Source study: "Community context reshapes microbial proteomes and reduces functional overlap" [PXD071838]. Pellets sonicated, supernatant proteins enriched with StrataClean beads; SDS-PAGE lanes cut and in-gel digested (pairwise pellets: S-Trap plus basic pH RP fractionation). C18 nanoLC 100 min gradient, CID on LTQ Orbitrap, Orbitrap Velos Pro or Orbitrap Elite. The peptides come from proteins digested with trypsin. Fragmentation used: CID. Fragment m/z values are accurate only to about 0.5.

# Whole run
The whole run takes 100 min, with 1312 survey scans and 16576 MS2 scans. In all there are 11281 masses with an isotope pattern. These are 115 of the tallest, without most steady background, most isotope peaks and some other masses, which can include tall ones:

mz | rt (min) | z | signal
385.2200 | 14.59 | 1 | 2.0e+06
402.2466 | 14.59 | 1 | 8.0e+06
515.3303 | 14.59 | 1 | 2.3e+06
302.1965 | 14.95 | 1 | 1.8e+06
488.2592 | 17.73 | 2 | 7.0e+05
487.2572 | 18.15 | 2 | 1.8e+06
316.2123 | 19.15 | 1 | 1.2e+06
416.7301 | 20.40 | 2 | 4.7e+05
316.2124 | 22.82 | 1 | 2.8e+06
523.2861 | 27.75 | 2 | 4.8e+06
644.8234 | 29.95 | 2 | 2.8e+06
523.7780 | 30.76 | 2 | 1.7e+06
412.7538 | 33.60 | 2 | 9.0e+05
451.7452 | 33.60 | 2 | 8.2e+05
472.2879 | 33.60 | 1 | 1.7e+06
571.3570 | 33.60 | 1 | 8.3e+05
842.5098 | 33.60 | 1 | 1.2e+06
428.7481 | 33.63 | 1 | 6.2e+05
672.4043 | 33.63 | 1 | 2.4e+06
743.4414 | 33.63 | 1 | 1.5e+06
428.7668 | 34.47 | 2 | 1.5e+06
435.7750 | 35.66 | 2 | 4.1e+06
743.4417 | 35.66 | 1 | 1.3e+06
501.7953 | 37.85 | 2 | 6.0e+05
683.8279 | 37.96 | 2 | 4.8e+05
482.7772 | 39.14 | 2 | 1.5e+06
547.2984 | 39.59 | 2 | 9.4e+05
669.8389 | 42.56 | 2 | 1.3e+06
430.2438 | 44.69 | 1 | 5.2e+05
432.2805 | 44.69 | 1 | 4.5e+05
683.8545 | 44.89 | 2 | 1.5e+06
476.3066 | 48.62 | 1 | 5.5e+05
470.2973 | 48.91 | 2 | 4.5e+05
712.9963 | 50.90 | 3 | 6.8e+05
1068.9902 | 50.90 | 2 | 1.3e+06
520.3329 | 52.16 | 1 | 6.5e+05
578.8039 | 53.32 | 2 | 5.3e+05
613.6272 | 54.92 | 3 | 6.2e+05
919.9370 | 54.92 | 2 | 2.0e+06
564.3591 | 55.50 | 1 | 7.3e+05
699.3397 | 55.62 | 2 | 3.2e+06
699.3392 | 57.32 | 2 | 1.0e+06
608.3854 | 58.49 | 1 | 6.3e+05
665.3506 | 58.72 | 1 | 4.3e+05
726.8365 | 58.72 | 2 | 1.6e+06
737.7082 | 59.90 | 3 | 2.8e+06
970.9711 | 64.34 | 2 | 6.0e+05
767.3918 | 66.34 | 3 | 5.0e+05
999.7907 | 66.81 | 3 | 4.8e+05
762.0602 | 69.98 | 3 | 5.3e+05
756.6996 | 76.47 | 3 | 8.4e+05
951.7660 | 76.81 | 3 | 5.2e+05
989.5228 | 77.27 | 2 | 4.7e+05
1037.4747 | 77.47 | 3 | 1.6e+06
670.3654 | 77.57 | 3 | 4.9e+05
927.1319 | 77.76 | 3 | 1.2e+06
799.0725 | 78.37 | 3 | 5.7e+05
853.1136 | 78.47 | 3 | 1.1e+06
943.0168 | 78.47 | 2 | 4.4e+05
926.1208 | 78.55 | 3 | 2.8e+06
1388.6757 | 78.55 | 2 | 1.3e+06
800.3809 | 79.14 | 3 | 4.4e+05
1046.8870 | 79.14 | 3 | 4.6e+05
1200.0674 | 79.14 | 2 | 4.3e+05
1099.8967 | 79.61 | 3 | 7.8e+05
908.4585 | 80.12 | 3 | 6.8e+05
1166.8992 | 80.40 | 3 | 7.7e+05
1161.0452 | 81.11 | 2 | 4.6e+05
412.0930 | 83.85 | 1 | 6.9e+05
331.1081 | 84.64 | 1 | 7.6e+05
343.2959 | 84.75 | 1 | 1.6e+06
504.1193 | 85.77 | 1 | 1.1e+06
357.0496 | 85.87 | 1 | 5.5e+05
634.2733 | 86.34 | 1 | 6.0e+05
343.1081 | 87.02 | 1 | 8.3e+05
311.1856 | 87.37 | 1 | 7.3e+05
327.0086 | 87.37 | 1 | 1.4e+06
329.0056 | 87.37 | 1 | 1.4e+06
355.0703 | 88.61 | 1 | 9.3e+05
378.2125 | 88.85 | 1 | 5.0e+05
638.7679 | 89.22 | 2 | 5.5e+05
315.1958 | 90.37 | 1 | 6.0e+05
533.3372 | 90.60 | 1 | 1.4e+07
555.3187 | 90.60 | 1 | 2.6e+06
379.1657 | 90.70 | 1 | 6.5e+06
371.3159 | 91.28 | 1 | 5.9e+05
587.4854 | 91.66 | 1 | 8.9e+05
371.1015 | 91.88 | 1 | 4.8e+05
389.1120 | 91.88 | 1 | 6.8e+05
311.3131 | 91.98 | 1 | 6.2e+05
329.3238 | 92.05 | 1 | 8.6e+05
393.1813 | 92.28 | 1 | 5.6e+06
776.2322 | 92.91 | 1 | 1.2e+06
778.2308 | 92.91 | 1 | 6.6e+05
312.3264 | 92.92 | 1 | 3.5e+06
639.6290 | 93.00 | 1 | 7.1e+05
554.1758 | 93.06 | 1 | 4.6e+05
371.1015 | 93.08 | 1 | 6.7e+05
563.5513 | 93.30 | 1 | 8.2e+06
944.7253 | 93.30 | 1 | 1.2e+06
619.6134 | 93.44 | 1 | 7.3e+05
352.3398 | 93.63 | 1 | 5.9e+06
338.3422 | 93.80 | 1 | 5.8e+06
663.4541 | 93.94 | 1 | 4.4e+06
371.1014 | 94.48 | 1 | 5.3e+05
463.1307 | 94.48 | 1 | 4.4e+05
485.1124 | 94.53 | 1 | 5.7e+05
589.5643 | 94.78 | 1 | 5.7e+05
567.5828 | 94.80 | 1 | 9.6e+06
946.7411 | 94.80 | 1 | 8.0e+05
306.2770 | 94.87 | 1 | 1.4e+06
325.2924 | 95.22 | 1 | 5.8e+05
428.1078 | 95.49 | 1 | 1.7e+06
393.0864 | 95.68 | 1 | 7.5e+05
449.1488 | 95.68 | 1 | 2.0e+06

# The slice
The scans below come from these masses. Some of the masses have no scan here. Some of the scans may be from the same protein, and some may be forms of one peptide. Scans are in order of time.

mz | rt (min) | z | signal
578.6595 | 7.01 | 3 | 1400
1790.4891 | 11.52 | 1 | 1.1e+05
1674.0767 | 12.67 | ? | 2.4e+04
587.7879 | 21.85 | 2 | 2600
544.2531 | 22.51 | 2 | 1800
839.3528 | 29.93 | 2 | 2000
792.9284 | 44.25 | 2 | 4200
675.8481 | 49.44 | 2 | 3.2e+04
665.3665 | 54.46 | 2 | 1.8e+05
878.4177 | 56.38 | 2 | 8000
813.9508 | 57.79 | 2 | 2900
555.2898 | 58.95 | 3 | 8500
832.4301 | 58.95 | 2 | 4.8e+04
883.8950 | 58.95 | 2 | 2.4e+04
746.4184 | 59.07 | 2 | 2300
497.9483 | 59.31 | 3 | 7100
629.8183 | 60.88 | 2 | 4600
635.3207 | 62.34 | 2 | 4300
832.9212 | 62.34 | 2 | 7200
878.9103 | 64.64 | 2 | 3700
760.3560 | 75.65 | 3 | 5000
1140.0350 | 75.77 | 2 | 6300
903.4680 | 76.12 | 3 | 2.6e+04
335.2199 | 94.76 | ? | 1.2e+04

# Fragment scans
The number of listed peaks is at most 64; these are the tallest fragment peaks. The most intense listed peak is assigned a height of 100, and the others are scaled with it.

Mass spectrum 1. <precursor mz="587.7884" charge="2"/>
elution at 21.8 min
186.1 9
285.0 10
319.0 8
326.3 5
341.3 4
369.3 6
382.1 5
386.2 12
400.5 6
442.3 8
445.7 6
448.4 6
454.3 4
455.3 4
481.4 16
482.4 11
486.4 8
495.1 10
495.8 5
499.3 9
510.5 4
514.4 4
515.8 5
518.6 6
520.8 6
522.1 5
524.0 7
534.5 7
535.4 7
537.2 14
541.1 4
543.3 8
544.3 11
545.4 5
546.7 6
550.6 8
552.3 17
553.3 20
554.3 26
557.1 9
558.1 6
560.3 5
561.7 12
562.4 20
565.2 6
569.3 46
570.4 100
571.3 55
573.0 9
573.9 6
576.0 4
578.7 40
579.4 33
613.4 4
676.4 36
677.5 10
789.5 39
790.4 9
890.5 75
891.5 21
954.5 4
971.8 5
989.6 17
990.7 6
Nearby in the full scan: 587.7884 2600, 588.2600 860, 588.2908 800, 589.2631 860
Putative peptide: ANVTLNNEDGK
Est. probability: 99%
Protein: Right handed beta helix region (SAMN02745229_04014, A0A1M6G2F1, Butyrivibrio fibrisolvens)
Identified fragments: 562.4 (y5); 676.4 (y6); 789.5 (y7); 890.5 (y8); 445.7 (y8++); 989.6 (y9); 495.1 (y9++); 552.3 (y10++); 186.1 (b2); 285.0 (b3); 386.2 (b4); 499.3 (b5); 613.4 (b6); 544.3 (y5-H2O); 369.3 (b4-NH3); 481.4 (b5-H2O); 954.5 (b9-NH3); 578.7 (precursor-H2O++); 677.5 (y6 13C); 790.4 (y7 13C); 891.5 (y8 13C); 990.7 (y9 13C)

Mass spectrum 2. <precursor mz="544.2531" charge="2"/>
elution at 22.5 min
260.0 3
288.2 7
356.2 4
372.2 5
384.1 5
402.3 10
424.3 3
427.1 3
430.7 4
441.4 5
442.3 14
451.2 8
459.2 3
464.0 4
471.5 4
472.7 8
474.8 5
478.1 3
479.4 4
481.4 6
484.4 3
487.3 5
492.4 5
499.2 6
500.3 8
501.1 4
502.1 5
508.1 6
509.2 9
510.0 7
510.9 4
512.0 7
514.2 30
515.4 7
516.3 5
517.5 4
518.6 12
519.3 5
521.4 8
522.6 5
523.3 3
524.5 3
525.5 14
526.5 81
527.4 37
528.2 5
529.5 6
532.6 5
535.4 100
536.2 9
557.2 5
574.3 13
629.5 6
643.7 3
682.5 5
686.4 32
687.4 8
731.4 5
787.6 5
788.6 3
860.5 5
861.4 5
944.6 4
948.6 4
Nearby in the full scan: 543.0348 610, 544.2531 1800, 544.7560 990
Putative peptide: ADNTGDPELR
Est. probability: 99%
Protein: Methionyl-tRNA synthetase (SAMN02745229_03017, A0A1M6AS48, Butyrivibrio fibrisolvens)
Identified fragments: 288.2 (y2); 514.2 (y4); 629.5 (y5); 686.4 (y6); 787.6 (y7); 509.2 (y9++); 402.3 (b4); 459.2 (b5); 574.3 (b6); 384.1 (b4-H2O); 557.2 (b6-NH3); 442.3 (b5-NH3 or y8-H2O++); 535.4 (precursor-H2O++); 687.4 (y6 13C); 788.6 (y7 13C)

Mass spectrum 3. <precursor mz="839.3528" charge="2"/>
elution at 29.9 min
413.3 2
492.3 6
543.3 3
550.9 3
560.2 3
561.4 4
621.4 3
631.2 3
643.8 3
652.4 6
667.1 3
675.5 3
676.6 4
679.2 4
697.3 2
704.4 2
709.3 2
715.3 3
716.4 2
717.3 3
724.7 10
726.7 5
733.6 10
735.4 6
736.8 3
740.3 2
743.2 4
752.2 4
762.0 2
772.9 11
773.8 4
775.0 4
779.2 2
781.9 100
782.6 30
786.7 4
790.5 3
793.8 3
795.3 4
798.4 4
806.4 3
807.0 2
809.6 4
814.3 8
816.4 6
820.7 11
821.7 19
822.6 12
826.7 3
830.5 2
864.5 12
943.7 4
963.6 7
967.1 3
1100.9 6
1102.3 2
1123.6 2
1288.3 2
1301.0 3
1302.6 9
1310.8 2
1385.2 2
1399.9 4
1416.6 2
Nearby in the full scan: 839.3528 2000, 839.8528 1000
Putative peptide: DPYSDHVENETESR
Est. probability: 99%
Protein: Uncharacterized protein (SAMN02745229_00017, A0A1M5PKH6, Butyrivibrio fibrisolvens)
Identified fragments: 492.3 (y4); 621.4 (y5); 735.4 (y6); 864.5 (y7); 963.6 (y8); 1302.6 (y11); 733.6 (y12++); 781.9 (y13++); 715.3 (b6); 814.3 (b7); 1416.6 (b12); 717.3 (y6-H2O); 772.9 (y13-H2O++); 560.2 (b5-H2O); 697.3 (b6-H2O)

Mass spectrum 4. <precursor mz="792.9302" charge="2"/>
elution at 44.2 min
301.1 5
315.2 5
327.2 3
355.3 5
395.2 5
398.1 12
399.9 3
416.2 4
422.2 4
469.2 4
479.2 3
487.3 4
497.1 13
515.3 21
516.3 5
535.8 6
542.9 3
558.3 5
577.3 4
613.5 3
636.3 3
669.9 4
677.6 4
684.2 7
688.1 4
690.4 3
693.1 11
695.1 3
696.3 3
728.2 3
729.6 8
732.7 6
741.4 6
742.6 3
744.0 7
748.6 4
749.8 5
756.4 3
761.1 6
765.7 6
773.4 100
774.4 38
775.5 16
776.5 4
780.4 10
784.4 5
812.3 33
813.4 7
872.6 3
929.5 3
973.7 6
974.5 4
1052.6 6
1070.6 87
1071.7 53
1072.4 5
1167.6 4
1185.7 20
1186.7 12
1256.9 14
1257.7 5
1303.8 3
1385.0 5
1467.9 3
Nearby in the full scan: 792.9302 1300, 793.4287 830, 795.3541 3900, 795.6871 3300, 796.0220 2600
Putative peptide: VTGAADPTVPVSETLK
Est. probability: 99%
Protein: Phosphoribosylformylglycinamidine synthase (SAMN02745229_03150, A0A1M6BFQ8, Butyrivibrio fibrisolvens)
Identified fragments: 577.3 (y5); 773.4 (y7); 872.6 (y8); 973.7 (y9); 1070.6 (y10); 535.8 (y10++); 1185.7 (y11); 693.1 (y14++); 515.3 (b6); 812.3 (b9); 756.4 (y7-NH3); 1052.6 (y10-H2O); 1167.6 (y11-H2O); 516.3 (b6 13C); 774.4 (y7 13C); 813.4 (b9 13C); 974.5 (y9 13C); 1071.7 (y10 13C); 1186.7 (y11 13C)

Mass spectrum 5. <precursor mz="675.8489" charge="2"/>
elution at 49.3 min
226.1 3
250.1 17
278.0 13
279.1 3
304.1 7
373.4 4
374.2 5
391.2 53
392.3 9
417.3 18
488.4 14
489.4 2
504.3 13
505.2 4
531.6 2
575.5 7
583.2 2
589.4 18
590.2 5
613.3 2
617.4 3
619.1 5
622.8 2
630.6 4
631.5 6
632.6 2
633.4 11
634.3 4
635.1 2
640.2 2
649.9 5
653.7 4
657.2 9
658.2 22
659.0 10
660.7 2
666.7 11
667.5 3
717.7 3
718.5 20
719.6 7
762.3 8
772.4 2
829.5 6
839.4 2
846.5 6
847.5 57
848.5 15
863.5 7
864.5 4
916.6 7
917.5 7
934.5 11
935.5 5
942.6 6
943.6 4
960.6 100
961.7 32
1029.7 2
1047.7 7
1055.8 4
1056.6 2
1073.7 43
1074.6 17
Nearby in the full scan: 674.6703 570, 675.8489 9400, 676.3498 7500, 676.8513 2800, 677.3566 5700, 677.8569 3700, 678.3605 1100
Putative peptide: NYIIEETAIER
Est. probability: 99%
Protein: Uncharacterized protein (SAMN02745229_00017, A0A1M5PKH6, Butyrivibrio fibrisolvens)
Identified fragments: 304.1 (y2); 417.3 (y3); 488.4 (y4); 589.4 (y5); 718.5 (y6); 847.5 (y7); 960.6 (y8); 1073.7 (y9); 278.0 (b2); 391.2 (b3); 504.3 (b4); 633.4 (b5); 762.3 (b6); 863.5 (b7); 934.5 (b8); 1047.7 (b9); 942.6 (y8-H2O); 373.4 (b3-H2O); 374.2 (b3-NH3); 250.1 (a2); 666.7 (precursor-H2O++); 392.3 (b3 13C); 489.4 (y4 13C); 505.2 (b4 13C); 590.2 (y5 13C); 634.3 (b5 13C); 719.6 (y6 13C); 848.5 (y7 13C); 864.5 (b7 13C); 935.5 (b8 13C); 943.6 (y8-H2O 13C); 961.7 (y8 13C); 1074.6 (y9 13C)

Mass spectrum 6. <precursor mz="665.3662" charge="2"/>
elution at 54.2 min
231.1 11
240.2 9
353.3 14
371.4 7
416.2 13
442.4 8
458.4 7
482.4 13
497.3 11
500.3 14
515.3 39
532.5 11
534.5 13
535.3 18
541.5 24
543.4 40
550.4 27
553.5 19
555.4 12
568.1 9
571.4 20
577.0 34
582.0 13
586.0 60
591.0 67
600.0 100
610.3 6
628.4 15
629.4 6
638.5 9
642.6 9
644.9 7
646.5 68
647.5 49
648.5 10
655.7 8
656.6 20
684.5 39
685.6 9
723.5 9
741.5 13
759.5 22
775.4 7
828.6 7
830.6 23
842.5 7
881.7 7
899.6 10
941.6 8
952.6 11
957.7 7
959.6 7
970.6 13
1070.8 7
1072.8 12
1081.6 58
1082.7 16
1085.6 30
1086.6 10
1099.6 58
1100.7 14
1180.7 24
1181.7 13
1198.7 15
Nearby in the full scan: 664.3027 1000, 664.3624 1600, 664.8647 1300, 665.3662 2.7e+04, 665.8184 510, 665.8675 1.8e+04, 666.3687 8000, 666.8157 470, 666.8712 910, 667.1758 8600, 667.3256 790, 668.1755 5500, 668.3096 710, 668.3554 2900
Putative peptide: EKIEALGGTAEVI
Est. probability: 99%
Protein: Large ribosomal subunit protein uL15 (rplO, A0A1M5ZSN7, Butyrivibrio fibrisolvens)
Identified fragments: 231.1 (y2); 532.5 (y5); 646.5 (y7); 759.5 (y8); 830.6 (y9); 959.6 (y10); 1072.8 (y11); 371.4 (b3); 500.3 (b4); 571.4 (b5); 684.5 (b6); 741.5 (b7); 899.6 (b9); 970.6 (b10); 1099.6 (b11); 550.4 (b11++); 1198.7 (b12); 600.0 (b12++); 628.4 (y7-H2O); 941.6 (y10-H2O); 240.2 (b2-H2O); 353.3 (b3-H2O); 482.4 (b4-H2O); 553.5 (b5-H2O); 723.5 (b7-H2O); 881.7 (b9-H2O); 952.6 (b10-H2O); 1081.6 (b11-H2O); 1180.7 (b12-H2O); 543.4 (a5); 656.6 (precursor-H2O++); 629.4 (y7-H2O 13C); 685.6 (b6 13C); 1082.7 (b11-H2O 13C); 1100.7 (b11 13C); 1181.7 (b12-H2O 13C)

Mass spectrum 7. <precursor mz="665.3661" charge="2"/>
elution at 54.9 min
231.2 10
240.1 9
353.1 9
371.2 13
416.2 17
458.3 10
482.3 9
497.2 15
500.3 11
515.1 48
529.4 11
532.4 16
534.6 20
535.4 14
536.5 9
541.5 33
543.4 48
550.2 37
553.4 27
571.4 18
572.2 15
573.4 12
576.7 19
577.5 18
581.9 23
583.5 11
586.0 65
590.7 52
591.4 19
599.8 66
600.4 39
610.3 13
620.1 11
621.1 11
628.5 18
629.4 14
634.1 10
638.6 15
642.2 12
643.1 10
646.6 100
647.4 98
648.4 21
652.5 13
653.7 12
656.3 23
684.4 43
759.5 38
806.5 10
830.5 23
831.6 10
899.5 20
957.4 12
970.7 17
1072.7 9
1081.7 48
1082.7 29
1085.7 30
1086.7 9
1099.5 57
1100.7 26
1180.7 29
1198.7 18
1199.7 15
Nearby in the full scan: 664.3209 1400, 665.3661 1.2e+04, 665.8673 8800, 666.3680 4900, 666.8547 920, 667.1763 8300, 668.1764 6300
The same precursor as scan 6. Recurring here: that scan's b12, b12++, y2, y5, y7, y8, y9 and y11.
Putative peptide: EKIEALGGTAEVI
Est. probability: 99%
Protein: Large ribosomal subunit protein uL15 (rplO, A0A1M5ZSN7, Butyrivibrio fibrisolvens)
Identified fragments: 231.2 (y2); 532.4 (y5); 646.6 (y7); 759.5 (y8); 830.5 (y9); 1072.7 (y11); 371.2 (b3); 500.3 (b4); 571.4 (b5); 684.4 (b6); 899.5 (b9); 1099.5 (b11); 550.2 (b11++); 1198.7 (b12); 599.8 (b12++); 240.1 (b2-H2O); 482.3 (b4-H2O); 553.4 (b5-H2O); 1180.7 (b12-H2O); 543.4 (a5); 656.3 (precursor-H2O++); 831.6 (y9 13C); 1100.7 (b11 13C); 1199.7 (b12 13C)

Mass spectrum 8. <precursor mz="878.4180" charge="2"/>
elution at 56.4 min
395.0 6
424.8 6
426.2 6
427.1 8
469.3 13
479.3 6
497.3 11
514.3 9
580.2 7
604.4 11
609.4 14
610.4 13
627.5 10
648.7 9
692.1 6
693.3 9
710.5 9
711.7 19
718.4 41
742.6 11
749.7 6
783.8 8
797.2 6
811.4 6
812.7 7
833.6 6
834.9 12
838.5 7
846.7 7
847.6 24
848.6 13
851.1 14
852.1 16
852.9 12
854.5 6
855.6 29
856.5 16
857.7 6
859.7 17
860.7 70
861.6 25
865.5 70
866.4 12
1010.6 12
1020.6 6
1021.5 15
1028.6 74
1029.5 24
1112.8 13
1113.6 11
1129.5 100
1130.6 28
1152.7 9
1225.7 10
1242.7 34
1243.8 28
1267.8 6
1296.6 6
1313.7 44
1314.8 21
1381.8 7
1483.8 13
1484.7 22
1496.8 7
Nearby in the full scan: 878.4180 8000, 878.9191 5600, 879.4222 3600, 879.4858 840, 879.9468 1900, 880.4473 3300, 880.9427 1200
Putative peptide: NGTGLALTYFNDNNNK
Est. probability: 99%
Protein: Uncharacterized protein (SAMN02745229_00017, A0A1M5PKH6, Butyrivibrio fibrisolvens)
Identified fragments: 604.4 (y5); 718.4 (y6); 865.5 (y7); 1028.6 (y8); 1129.5 (y9); 1242.7 (y10); 1313.7 (y11); 1483.8 (y13); 742.6 (y13++); 514.3 (b6); 627.5 (b7); 1152.7 (b11); 1267.8 (b12); 1381.8 (b13); 1225.7 (y10-NH3); 1296.6 (y11-NH3); 426.2 (b5-NH3); 497.3 (b6-NH3); 609.4 (b7-H2O); 710.5 (b8-H2O); 1020.6 (b10-H2O); 1021.5 (b10-NH3); 1010.6 (a10 or y8-H2O); 866.4 (y7 13C); 1029.5 (y8 13C); 1130.6 (y9 13C); 1243.8 (y10 13C); 1314.8 (y11 13C)

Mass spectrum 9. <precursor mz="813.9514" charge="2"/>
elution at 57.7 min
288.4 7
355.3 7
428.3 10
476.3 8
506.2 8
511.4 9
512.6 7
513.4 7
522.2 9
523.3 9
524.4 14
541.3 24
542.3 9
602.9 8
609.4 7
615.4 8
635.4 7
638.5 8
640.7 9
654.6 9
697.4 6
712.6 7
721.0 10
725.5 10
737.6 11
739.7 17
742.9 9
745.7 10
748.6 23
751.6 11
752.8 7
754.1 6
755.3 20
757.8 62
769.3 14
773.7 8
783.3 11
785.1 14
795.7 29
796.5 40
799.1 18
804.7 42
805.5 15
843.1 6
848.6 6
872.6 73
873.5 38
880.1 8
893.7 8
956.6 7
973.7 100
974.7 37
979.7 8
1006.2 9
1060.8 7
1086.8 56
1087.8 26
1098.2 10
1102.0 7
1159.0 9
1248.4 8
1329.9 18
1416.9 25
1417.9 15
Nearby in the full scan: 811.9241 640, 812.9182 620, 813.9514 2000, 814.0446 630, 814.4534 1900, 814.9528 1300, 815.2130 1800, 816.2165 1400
Putative peptide: IPSNEITPSIVELSK
Est. probability: 99%
Protein: Methionyl-tRNA synthetase (SAMN02745229_03017, A0A1M6AS48, Butyrivibrio fibrisolvens)
Identified fragments: 476.3 (y4); 872.6 (y8); 973.7 (y9); 1086.8 (y10); 1329.9 (y12); 1416.9 (y13); 757.8 (y14++); 541.3 (b5); 654.6 (b6); 956.6 (y9-NH3); 748.6 (y14-H2O++); 524.4 (b5-NH3); 737.6 (b7-H2O); 804.7 (precursor-H2O++); 542.3 (b5 13C); 873.5 (y8 13C); 974.7 (y9 13C); 1087.8 (y10 13C); 1417.9 (y13 13C)

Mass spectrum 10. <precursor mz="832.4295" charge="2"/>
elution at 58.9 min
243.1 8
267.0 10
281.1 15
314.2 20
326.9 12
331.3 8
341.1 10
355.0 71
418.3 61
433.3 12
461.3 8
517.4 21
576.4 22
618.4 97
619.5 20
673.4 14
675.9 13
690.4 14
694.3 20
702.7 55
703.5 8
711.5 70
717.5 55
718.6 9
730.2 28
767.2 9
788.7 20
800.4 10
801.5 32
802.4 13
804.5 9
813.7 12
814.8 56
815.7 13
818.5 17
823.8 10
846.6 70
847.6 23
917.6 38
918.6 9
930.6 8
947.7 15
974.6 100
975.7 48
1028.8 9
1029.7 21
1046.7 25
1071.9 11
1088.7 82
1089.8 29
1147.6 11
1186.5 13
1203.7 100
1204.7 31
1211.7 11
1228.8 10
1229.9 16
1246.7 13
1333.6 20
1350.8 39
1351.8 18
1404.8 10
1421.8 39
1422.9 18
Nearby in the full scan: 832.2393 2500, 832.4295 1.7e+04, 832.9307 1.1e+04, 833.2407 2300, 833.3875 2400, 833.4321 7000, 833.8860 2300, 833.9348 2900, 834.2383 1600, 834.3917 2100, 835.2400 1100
Putative peptide: LEAFDNGAEVTVSALK
Est. probability: 99%
Protein: Large ribosomal subunit protein uL15 (rplO, A0A1M5ZSN7, Butyrivibrio fibrisolvens)
Identified fragments: 331.3 (y3); 418.3 (y4); 517.4 (y5); 618.4 (y6); 717.5 (y7); 846.6 (y8); 917.6 (y9); 974.6 (y10); 1088.7 (y11); 1203.7 (y12); 1350.8 (y13); 675.9 (y13++); 1421.8 (y14); 711.5 (y14++); 243.1 (b2); 314.2 (b3); 461.3 (b4); 576.4 (b5); 690.4 (b6); 818.5 (b8); 1046.7 (b10); 1147.6 (b11); 1246.7 (b12); 1333.6 (b13); 673.4 (b6-NH3); 800.4 (b8-H2O); 433.3 (a4); 1404.8 (b14 or y14-NH3); 619.5 (y6 13C); 718.6 (y7 13C); 847.6 (y8 13C); 918.6 (y9 13C); 975.7 (y10 13C); 1089.8 (y11 13C); 1204.7 (y12 13C); 1351.8 (y13 13C); 1422.9 (y14 13C)

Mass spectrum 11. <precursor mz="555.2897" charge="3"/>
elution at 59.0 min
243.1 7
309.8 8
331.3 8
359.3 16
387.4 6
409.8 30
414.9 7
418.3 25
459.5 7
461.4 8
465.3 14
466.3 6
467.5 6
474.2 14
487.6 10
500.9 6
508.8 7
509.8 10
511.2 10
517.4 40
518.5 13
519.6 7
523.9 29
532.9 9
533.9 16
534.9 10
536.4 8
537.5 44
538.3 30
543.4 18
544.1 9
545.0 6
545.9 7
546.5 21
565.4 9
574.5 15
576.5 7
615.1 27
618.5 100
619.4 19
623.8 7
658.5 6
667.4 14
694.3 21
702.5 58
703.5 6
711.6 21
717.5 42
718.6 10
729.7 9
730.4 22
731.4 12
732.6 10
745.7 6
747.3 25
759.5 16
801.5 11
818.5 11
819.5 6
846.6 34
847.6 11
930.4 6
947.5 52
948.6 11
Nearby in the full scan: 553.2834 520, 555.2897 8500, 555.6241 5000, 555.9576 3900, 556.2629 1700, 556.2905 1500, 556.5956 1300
Same neutral mass as scan 10, in a different charge state and at about the same time. Recurring here: that scan's b8, y3, y4, y5, y6, y7, y8 and y14++.
Putative peptide: LEAFDNGAEVTVSALK
Est. probability: 99%
Protein: Large ribosomal subunit protein uL15 (rplO, A0A1M5ZSN7, Butyrivibrio fibrisolvens)
Identified fragments: 331.3 (y3); 418.3 (y4); 517.4 (y5); 618.5 (y6); 309.8 (y6++); 717.5 (y7); 359.3 (y7++); 846.6 (y8); 459.5 (y9++); 711.6 (y14++); 461.4 (b4); 576.5 (b5); 747.3 (b7); 818.5 (b8); 409.8 (b8++); 947.5 (b9); 474.2 (b9++); 523.9 (b10++); 574.5 (b11++); 623.8 (b12++); 759.5 (b15++); 414.9 (y8-H2O++); 930.4 (b9-NH3); 465.3 (b9-H2O++); 565.4 (b11-H2O++); 615.1 (b12-H2O++); 658.5 (b13-H2O++); 702.5 (y14-H2O++ or b14++); 518.5 (y5 13C); 619.4 (y6 13C); 718.6 (y7 13C); 819.5 (b8 13C); 847.6 (y8 13C); 948.6 (b9 13C)

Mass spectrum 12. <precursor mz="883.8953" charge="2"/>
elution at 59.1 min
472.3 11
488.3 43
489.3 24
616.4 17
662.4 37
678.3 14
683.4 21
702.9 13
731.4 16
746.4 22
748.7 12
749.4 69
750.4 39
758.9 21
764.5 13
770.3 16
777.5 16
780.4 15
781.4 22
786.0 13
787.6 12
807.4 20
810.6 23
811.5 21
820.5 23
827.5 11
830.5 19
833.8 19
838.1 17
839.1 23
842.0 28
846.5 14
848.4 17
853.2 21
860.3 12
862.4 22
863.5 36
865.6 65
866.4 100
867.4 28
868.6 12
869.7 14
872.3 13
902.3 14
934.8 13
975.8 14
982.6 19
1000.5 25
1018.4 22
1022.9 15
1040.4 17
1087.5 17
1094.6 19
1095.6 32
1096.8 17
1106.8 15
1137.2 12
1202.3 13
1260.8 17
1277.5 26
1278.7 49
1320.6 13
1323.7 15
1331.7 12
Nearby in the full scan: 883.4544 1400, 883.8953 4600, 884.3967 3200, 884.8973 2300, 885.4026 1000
Putative peptide: none found

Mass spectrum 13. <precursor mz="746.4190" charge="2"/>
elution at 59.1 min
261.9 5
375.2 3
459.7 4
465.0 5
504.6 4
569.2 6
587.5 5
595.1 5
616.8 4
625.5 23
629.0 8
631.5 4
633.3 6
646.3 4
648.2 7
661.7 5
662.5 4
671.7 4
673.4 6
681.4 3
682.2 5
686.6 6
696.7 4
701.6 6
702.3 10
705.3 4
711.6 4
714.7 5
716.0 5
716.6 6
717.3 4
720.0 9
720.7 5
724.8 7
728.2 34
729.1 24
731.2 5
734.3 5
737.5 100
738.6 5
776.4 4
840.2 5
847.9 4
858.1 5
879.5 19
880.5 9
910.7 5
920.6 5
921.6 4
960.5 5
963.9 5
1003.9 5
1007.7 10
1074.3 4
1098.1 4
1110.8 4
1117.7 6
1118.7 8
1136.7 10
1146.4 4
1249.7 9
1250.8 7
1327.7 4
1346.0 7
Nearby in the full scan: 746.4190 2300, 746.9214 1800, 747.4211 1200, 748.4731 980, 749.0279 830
Putative peptide: EIIEKYEVLLDK
Est. probability: 99%
Protein: Uncharacterized protein (SAMN02745229_00309, A0A1M5QGS3, Butyrivibrio fibrisolvens)
Identified fragments: 375.2 (y3); 587.5 (y5); 716.6 (y6); 879.5 (y7); 1007.7 (y8); 1136.7 (y9); 1249.7 (y10); 625.5 (y10++); 682.2 (y11++); 776.4 (b6); 1117.7 (b9); 1118.7 (y9-H2O); 1327.7 (b11-H2O); 737.5 (precursor-H2O++); 880.5 (y7 13C); 1250.8 (y10 13C)

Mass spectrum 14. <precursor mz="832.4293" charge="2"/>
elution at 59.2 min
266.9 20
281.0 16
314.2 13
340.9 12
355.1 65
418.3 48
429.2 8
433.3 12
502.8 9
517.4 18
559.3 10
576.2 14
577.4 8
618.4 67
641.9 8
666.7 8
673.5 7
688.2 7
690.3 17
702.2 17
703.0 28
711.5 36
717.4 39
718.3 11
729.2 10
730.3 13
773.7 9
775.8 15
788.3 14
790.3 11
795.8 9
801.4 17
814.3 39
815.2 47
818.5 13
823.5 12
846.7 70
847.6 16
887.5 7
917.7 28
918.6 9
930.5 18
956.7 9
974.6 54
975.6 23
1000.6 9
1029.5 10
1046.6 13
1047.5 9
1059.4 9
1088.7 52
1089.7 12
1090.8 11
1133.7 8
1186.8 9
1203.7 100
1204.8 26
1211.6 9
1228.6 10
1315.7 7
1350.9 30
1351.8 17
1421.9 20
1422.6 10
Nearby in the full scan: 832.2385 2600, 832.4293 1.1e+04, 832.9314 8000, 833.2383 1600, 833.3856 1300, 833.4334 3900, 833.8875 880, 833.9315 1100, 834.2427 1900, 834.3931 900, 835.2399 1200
Same precursor as scan 10 and at about the same time. Recurring here: that scan's y8, y9, y10, y11, y12, y13, y14 and y14++.
Putative peptide: LEAFDNGAEVTVSALK
Est. probability: 99%
Protein: Large ribosomal subunit protein uL15 (rplO, A0A1M5ZSN7, Butyrivibrio fibrisolvens)
Identified fragments: 418.3 (y4); 517.4 (y5); 618.4 (y6); 717.4 (y7); 846.7 (y8); 917.7 (y9); 974.6 (y10); 1088.7 (y11); 1203.7 (y12); 1350.9 (y13); 1421.9 (y14); 711.5 (y14++); 314.2 (b3); 576.2 (b5); 690.3 (b6); 818.5 (b8); 1046.6 (b10); 956.7 (y10-H2O); 673.5 (b6-NH3); 730.3 (b7-NH3); 801.4 (b8-NH3); 930.5 (b9-NH3); 1029.5 (b10-NH3); 1228.6 (b12-H2O); 1315.7 (b13-H2O); 433.3 (a4); 823.5 (precursor-H2O++); 718.3 (y7 13C); 847.6 (y8 13C); 918.6 (y9 13C); 975.6 (y10 13C); 1047.5 (b10 13C); 1089.7 (y11 13C); 1204.8 (y12 13C); 1351.8 (y13 13C)

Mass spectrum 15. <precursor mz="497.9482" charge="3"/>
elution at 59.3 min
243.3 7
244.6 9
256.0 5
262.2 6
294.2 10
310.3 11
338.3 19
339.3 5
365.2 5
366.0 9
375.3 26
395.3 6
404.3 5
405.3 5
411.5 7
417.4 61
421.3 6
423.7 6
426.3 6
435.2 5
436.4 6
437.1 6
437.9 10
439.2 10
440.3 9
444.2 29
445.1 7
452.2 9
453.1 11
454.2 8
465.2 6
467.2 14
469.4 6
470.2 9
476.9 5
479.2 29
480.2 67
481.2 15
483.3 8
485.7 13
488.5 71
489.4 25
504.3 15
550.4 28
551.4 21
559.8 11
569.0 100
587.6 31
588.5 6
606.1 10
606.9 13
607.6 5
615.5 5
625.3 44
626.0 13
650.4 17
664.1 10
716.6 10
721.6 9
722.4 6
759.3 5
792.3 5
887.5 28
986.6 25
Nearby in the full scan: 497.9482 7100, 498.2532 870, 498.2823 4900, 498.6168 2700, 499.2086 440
Same neutral mass as scan 13, at another charge and at about the same time. Shared peaks include scan 13's y3, y5, y6 and y10++.
Putative peptide: EIIEKYEVLLDK
Est. probability: 99%
Protein: Uncharacterized protein (SAMN02745229_00309, A0A1M5QGS3, Butyrivibrio fibrisolvens)
Identified fragments: 262.2 (y2); 375.3 (y3); 488.5 (y4); 587.6 (y5); 716.6 (y6); 504.3 (y8++); 569.0 (y9++); 625.3 (y10++); 417.4 (y10+++); 243.3 (b2); 559.8 (b9++); 338.3 (b3-H2O); 550.4 (b9-H2O++); 489.4 (y4 13C); 588.5 (y5 13C)

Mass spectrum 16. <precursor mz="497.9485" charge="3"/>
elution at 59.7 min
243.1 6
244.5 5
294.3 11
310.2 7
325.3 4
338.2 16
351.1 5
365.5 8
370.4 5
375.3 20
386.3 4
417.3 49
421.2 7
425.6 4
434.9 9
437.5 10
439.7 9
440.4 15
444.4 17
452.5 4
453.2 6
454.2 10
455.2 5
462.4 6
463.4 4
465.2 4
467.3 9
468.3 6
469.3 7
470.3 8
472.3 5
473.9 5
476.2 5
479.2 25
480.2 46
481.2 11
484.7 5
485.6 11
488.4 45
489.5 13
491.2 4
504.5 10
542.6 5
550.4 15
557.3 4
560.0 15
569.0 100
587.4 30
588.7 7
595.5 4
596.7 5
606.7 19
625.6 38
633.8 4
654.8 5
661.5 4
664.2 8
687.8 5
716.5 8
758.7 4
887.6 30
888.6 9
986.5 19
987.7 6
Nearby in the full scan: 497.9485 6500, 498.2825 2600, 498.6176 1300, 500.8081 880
Same neutral mass as scan 13, at another charge. Shared peaks include scan 13's y3, y5, y6 and y10++.
Putative peptide: EIIEKYEVLLDK
Est. probability: 99%
Protein: Uncharacterized protein (SAMN02745229_00309, A0A1M5QGS3, Butyrivibrio fibrisolvens)
Identified fragments: 375.3 (y3); 488.4 (y4); 587.4 (y5); 294.3 (y5++); 716.5 (y6); 440.4 (y7++); 504.5 (y8++); 569.0 (y9++); 625.6 (y10++); 417.3 (y10+++); 243.1 (b2); 470.3 (y4-H2O); 338.2 (b3-H2O); 467.3 (b4-H2O); 595.5 (b5-H2O); 444.4 (b7-H2O++); 986.5 (b8-H2O); 550.4 (b9-H2O++); 489.5 (y4 13C); 987.7 (b8-H2O 13C)

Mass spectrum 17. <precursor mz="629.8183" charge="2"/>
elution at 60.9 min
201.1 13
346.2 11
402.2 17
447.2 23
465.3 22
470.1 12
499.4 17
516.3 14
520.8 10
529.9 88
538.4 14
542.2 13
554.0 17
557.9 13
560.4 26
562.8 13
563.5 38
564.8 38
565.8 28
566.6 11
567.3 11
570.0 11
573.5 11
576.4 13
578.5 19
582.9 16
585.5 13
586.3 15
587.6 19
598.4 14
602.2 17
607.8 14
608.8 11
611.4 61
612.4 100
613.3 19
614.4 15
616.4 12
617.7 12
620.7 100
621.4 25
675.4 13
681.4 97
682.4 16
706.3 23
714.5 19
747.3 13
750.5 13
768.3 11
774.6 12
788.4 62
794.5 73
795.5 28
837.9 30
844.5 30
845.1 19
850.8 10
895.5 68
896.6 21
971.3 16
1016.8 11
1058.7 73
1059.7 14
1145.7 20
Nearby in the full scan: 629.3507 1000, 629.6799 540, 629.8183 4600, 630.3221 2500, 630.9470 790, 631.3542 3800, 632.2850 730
Putative peptide: ISYTLDDYIR
Est. probability: 99%
Protein: Methionyl-tRNA synthetase (SAMN02745229_03017, A0A1M6AS48, Butyrivibrio fibrisolvens)
Identified fragments: 681.4 (y5); 794.5 (y6); 895.5 (y7); 1058.7 (y8); 529.9 (y8++); 1145.7 (y9); 573.5 (y9++); 201.1 (b2); 465.3 (b4); 578.5 (b5); 346.2 (b3-H2O); 560.4 (b5-H2O); 675.4 (b6-H2O); 620.7 (precursor-H2O++); 682.4 (y5 13C); 795.5 (y6 13C); 896.6 (y7 13C); 1059.7 (y8 13C)

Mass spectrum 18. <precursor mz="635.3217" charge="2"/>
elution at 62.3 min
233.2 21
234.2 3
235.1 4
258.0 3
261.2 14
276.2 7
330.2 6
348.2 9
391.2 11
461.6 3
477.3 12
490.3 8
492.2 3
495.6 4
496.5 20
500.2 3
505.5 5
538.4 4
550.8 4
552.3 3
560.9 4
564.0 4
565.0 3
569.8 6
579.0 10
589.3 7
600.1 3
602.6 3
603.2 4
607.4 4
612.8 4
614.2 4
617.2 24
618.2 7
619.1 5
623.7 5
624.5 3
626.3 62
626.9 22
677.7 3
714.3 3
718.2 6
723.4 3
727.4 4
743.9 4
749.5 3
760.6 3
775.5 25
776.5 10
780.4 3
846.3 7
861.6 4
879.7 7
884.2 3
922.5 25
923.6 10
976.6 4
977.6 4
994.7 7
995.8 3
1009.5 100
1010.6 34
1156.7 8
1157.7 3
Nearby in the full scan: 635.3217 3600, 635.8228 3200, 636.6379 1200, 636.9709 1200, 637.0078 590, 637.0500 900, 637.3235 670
Putative peptide: IFSFGEVVDEK
Est. probability: 99%
Protein: Uncharacterized protein (SAMN02745229_00017, A0A1M5PKH6, Butyrivibrio fibrisolvens)
Identified fragments: 276.2 (y2); 391.2 (y3); 490.3 (y4); 589.3 (y5); 775.5 (y7); 922.5 (y8); 1009.5 (y9); 1156.7 (y10); 579.0 (y10++); 261.2 (b2); 348.2 (b3); 552.3 (b5); 780.4 (b7); 496.5 (y9-H2O++); 330.2 (b3-H2O); 477.3 (b4-H2O); 861.6 (b8-H2O); 233.2 (a2); 626.3 (precursor-H2O++); 776.5 (y7 13C); 923.6 (y8 13C); 1010.6 (y9 13C); 1157.7 (y10 13C)

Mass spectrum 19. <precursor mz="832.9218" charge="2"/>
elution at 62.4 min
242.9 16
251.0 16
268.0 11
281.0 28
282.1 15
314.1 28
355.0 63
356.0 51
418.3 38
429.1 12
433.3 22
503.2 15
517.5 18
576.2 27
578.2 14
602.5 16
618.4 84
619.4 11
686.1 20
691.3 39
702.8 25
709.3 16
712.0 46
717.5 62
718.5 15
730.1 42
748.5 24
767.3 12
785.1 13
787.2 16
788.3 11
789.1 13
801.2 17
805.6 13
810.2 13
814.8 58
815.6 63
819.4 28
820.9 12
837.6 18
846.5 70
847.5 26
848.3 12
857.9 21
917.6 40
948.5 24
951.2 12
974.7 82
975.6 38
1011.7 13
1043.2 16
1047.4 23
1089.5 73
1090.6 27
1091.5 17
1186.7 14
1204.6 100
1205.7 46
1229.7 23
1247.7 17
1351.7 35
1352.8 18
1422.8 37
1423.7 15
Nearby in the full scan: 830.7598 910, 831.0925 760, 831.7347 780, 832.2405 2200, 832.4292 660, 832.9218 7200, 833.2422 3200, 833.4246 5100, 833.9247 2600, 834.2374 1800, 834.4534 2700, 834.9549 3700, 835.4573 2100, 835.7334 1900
Against scan 11, this peptide measures about 0.98 Da heavier. Shared peaks include scan 11's b5, y4, y5, y6, y7, y8 and y14++.
Putative peptide: LEAFDN(+0.98)GAEVTVSALK
Est. probability: 98%
Protein: Large ribosomal subunit protein uL15 (rplO, A0A1M5ZSN7, Butyrivibrio fibrisolvens)
Identified fragments: 418.3 (y4); 517.5 (y5); 618.4 (y6); 717.5 (y7); 846.5 (y8); 917.6 (y9); 974.7 (y10); 1089.5 (y11); 1204.6 (y12); 1351.7 (y13); 1422.8 (y14); 712.0 (y14++); 314.1 (b3); 576.2 (b5); 691.3 (b6); 819.4 (b8); 948.5 (b9); 1047.4 (b10); 1247.7 (b12); 1186.7 (y12-H2O); 1229.7 (b12-H2O); 433.3 (a4); 619.4 (y6 13C); 718.5 (y7 13C); 847.5 (y8 13C); 975.6 (y10 13C); 1090.6 (y11 13C); 1205.7 (y12 13C); 1352.8 (y13 13C); 1423.7 (y14 13C)

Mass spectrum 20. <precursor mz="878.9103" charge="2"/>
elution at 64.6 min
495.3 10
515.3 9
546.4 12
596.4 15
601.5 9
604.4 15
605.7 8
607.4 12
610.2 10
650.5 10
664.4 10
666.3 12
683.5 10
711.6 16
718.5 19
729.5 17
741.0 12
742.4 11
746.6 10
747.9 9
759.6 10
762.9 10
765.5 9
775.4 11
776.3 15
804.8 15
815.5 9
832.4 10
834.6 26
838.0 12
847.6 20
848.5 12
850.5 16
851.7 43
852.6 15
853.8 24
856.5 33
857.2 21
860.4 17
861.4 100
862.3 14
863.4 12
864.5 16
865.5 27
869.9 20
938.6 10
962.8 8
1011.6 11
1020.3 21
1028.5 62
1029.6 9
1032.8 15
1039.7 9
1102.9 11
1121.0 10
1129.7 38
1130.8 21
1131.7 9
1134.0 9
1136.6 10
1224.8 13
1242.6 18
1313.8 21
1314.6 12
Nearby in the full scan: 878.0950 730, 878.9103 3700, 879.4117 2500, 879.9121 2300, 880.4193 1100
Against scan 8, the neutral mass is about 0.98 Da heavier. Shared peaks include that scan's y5, y6, y7, y8, y9, y10 and y11.
Putative peptide: N(+0.98)GTGLALTYFNDNNNK
Est. probability: 98%
Protein: Uncharacterized protein (SAMN02745229_00017, A0A1M5PKH6, Butyrivibrio fibrisolvens)
Identified fragments: 604.4 (y5); 718.5 (y6); 865.5 (y7); 1028.5 (y8); 1129.7 (y9); 1242.6 (y10); 1313.8 (y11); 515.3 (b6); 729.5 (b8); 1039.7 (b10); 711.6 (b8-H2O); 1136.6 (b11-NH3); 869.9 (precursor-H2O++); 1029.6 (y8 13C); 1130.8 (y9 13C); 1314.6 (y11 13C)

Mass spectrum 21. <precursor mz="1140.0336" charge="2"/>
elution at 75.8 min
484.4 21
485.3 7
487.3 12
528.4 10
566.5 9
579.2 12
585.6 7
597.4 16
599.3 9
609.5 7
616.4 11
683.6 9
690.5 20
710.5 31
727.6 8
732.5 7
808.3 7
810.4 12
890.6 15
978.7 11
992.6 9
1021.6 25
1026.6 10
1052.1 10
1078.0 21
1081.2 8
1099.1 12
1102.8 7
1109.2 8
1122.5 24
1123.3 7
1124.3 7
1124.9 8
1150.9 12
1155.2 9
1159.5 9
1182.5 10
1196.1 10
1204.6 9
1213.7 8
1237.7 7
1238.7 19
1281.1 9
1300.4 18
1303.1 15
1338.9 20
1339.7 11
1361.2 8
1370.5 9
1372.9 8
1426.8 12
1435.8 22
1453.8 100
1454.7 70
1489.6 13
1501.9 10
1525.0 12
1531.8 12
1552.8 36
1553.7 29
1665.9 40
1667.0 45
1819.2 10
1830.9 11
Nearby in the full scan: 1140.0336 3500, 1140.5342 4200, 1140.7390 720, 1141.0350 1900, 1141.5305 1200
Putative peptide: QADDAILVDTSEMSIEEVADK
Est. probability: 90%
Protein: Cytidylate kinase (cmk, A0A1M6EG91, Butyrivibrio fibrisolvens)
Identified fragments: 690.5 (y6); 890.6 (y8); 1021.6 (y9); 1237.7 (y11); 1453.8 (y13); 1552.8 (y14); 1665.9 (y15); 597.4 (b6-NH3); 710.5 (b7-NH3); 1830.9 (b17-NH3); 727.6 (b7 or y13++); 1454.7 (y13 13C); 1553.7 (y14 13C); 1667.0 (y15 13C)

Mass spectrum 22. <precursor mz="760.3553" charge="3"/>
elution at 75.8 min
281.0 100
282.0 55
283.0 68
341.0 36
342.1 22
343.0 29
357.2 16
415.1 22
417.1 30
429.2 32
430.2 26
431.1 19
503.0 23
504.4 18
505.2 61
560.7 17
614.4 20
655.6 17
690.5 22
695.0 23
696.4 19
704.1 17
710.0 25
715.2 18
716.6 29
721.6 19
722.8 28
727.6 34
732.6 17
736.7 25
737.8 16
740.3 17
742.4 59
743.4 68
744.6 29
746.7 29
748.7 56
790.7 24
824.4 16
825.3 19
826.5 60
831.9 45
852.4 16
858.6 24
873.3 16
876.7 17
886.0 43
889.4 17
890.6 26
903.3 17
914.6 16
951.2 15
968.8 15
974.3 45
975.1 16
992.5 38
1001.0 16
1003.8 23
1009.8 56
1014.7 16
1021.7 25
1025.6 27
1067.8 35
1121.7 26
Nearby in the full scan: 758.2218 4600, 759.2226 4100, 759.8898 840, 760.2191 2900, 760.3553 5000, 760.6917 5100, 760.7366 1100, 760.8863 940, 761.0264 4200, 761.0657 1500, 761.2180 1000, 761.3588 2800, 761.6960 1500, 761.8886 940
Putative peptide: QADDAILVDTSEMSIEEVADK
Est. probability: 90%
Protein: Cytidylate kinase (cmk, A0A1M6EG91, Butyrivibrio fibrisolvens)
Identified fragments: 690.5 (y6); 890.6 (y8); 727.6 (y13++); 614.4 (b6); 826.5 (b8); 974.3 (b18++); 1009.8 (b19++)

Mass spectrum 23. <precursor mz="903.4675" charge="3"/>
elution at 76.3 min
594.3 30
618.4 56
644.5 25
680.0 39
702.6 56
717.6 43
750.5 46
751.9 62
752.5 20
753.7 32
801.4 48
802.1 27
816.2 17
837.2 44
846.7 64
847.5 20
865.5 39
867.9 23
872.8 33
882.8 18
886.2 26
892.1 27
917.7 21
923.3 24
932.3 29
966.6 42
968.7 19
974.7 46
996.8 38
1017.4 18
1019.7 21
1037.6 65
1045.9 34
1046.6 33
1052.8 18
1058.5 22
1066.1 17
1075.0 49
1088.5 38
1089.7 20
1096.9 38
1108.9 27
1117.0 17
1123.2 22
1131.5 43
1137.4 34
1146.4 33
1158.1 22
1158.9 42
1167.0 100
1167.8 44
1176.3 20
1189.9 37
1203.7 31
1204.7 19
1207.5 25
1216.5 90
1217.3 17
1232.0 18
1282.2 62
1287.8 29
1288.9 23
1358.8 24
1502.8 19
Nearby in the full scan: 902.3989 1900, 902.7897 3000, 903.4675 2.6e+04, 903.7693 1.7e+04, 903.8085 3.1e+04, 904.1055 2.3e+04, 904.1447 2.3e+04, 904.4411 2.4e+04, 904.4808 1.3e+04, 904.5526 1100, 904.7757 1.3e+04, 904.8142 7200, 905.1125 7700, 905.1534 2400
Relative to scan 11, this peptide measures about 1044.53 Da heavier. Recurring here: that scan's y6, y7 and y8. Shifted by that mass, divided by the ion's charge: that scan's b8++ to 932.3 (b17++ here), b9++ to 996.8 (b18++ here), b11++ to 1096.9 (b20++ here), b12++ to 1146.4 (b21++ here).
Putative peptide: NYVAINVDRLEAFDNGAEVTVSALK
Est. probability: 99%
Protein: Large ribosomal subunit protein uL15 (rplO, A0A1M5ZSN7, Butyrivibrio fibrisolvens)
Identified fragments: 618.4 (y6); 717.6 (y7); 846.7 (y8); 917.7 (y9); 974.7 (y10); 1088.5 (y11); 1203.7 (y12); 1075.0 (y20++); 1131.5 (y21++); 1167.0 (y22++); 1216.5 (y23++); 1158.9 (b10); 1287.8 (b11); 644.5 (b11++); 1358.8 (b12); 680.0 (b12++); 753.7 (b13++); 867.9 (b15++); 932.3 (b17++); 996.8 (b18++); 1096.9 (b20++); 1146.4 (b21++); 1189.9 (b22++); 802.1 (b14-H2O++); 923.3 (b17-H2O++); 847.5 (y8 13C); 1089.7 (y11 13C); 1204.7 (y12 13C); 1288.9 (b11 13C)

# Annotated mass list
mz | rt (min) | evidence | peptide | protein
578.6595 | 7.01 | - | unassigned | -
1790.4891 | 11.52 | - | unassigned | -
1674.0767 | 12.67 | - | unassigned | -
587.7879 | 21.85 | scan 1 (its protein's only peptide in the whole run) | ANVTLNNEDGK | Right handed beta helix region (A0A1M6G2F1) (rests on one peptide)
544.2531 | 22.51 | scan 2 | ADNTGDPELR | Methionyl-tRNA synthetase (A0A1M6AS48)
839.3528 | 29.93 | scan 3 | DPYSDHVENETESR | Uncharacterized protein (A0A1M5PKH6)
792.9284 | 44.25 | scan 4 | VTGAADPTVPVSETLK | Phosphoribosylformylglycinamidine synthase (A0A1M6BFQ8)
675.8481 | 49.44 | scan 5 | NYIIEETAIER | Uncharacterized protein (A0A1M5PKH6)
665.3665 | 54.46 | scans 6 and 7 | EKIEALGGTAEVI | rplO
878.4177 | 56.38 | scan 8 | NGTGLALTYFNDNNNK | Uncharacterized protein (A0A1M5PKH6)
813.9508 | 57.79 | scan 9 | IPSNEITPSIVELSK | Methionyl-tRNA synthetase (A0A1M6AS48)
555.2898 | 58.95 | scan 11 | LEAFDNGAEVTVSALK | rplO
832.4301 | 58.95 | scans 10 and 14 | LEAFDNGAEVTVSALK | rplO
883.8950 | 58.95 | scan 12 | unassigned | -
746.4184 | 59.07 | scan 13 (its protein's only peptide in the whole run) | EIIEKYEVLLDK | Uncharacterized protein (A0A1M5QGS3) (rests on one peptide)
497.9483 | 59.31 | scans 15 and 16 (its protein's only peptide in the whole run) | EIIEKYEVLLDK | Uncharacterized protein (A0A1M5QGS3) (rests on one peptide)
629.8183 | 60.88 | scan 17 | ISYTLDDYIR | Methionyl-tRNA synthetase (A0A1M6AS48)
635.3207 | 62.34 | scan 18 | IFSFGEVVDEK | Uncharacterized protein (A0A1M5PKH6)
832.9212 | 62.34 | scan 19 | LEAFDN(+0.98)GAEVTVSALK | rplO
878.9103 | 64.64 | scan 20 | N(+0.98)GTGLALTYFNDNNNK | Uncharacterized protein (A0A1M5PKH6)
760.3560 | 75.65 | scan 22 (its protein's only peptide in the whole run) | QADDAILVDTSEMSIEEVADK | cmk (rests on one peptide)
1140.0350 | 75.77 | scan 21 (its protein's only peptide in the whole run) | QADDAILVDTSEMSIEEVADK | cmk (rests on one peptide)
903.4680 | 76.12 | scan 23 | NYVAINVDRLEAFDNGAEVTVSALK | rplO
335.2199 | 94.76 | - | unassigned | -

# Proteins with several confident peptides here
- Scans 2, 9 and 17: 3 peptides of Methionyl-tRNA synthetase (SAMN02745229_03017, A0A1M6AS48, Butyrivibrio fibrisolvens). These scans cover residues 520-534, 552-561 and 574-583 of its 665 residues.
- Scans 3, 5, 8, 18 and 20: 4 peptides of Uncharacterized protein (SAMN02745229_00017, A0A1M5PKH6, Butyrivibrio fibrisolvens). These scans cover residues 198-211, 295-305, 316-331 and 347-357 of its 464 residues.
- Scans 6, 7, 10, 11, 14, 19 and 23: 3 peptides of Large ribosomal subunit protein uL15 (rplO, A0A1M5ZSN7, Butyrivibrio fibrisolvens). These scans cover residues 73-97 and 134-146 of its 146 residues.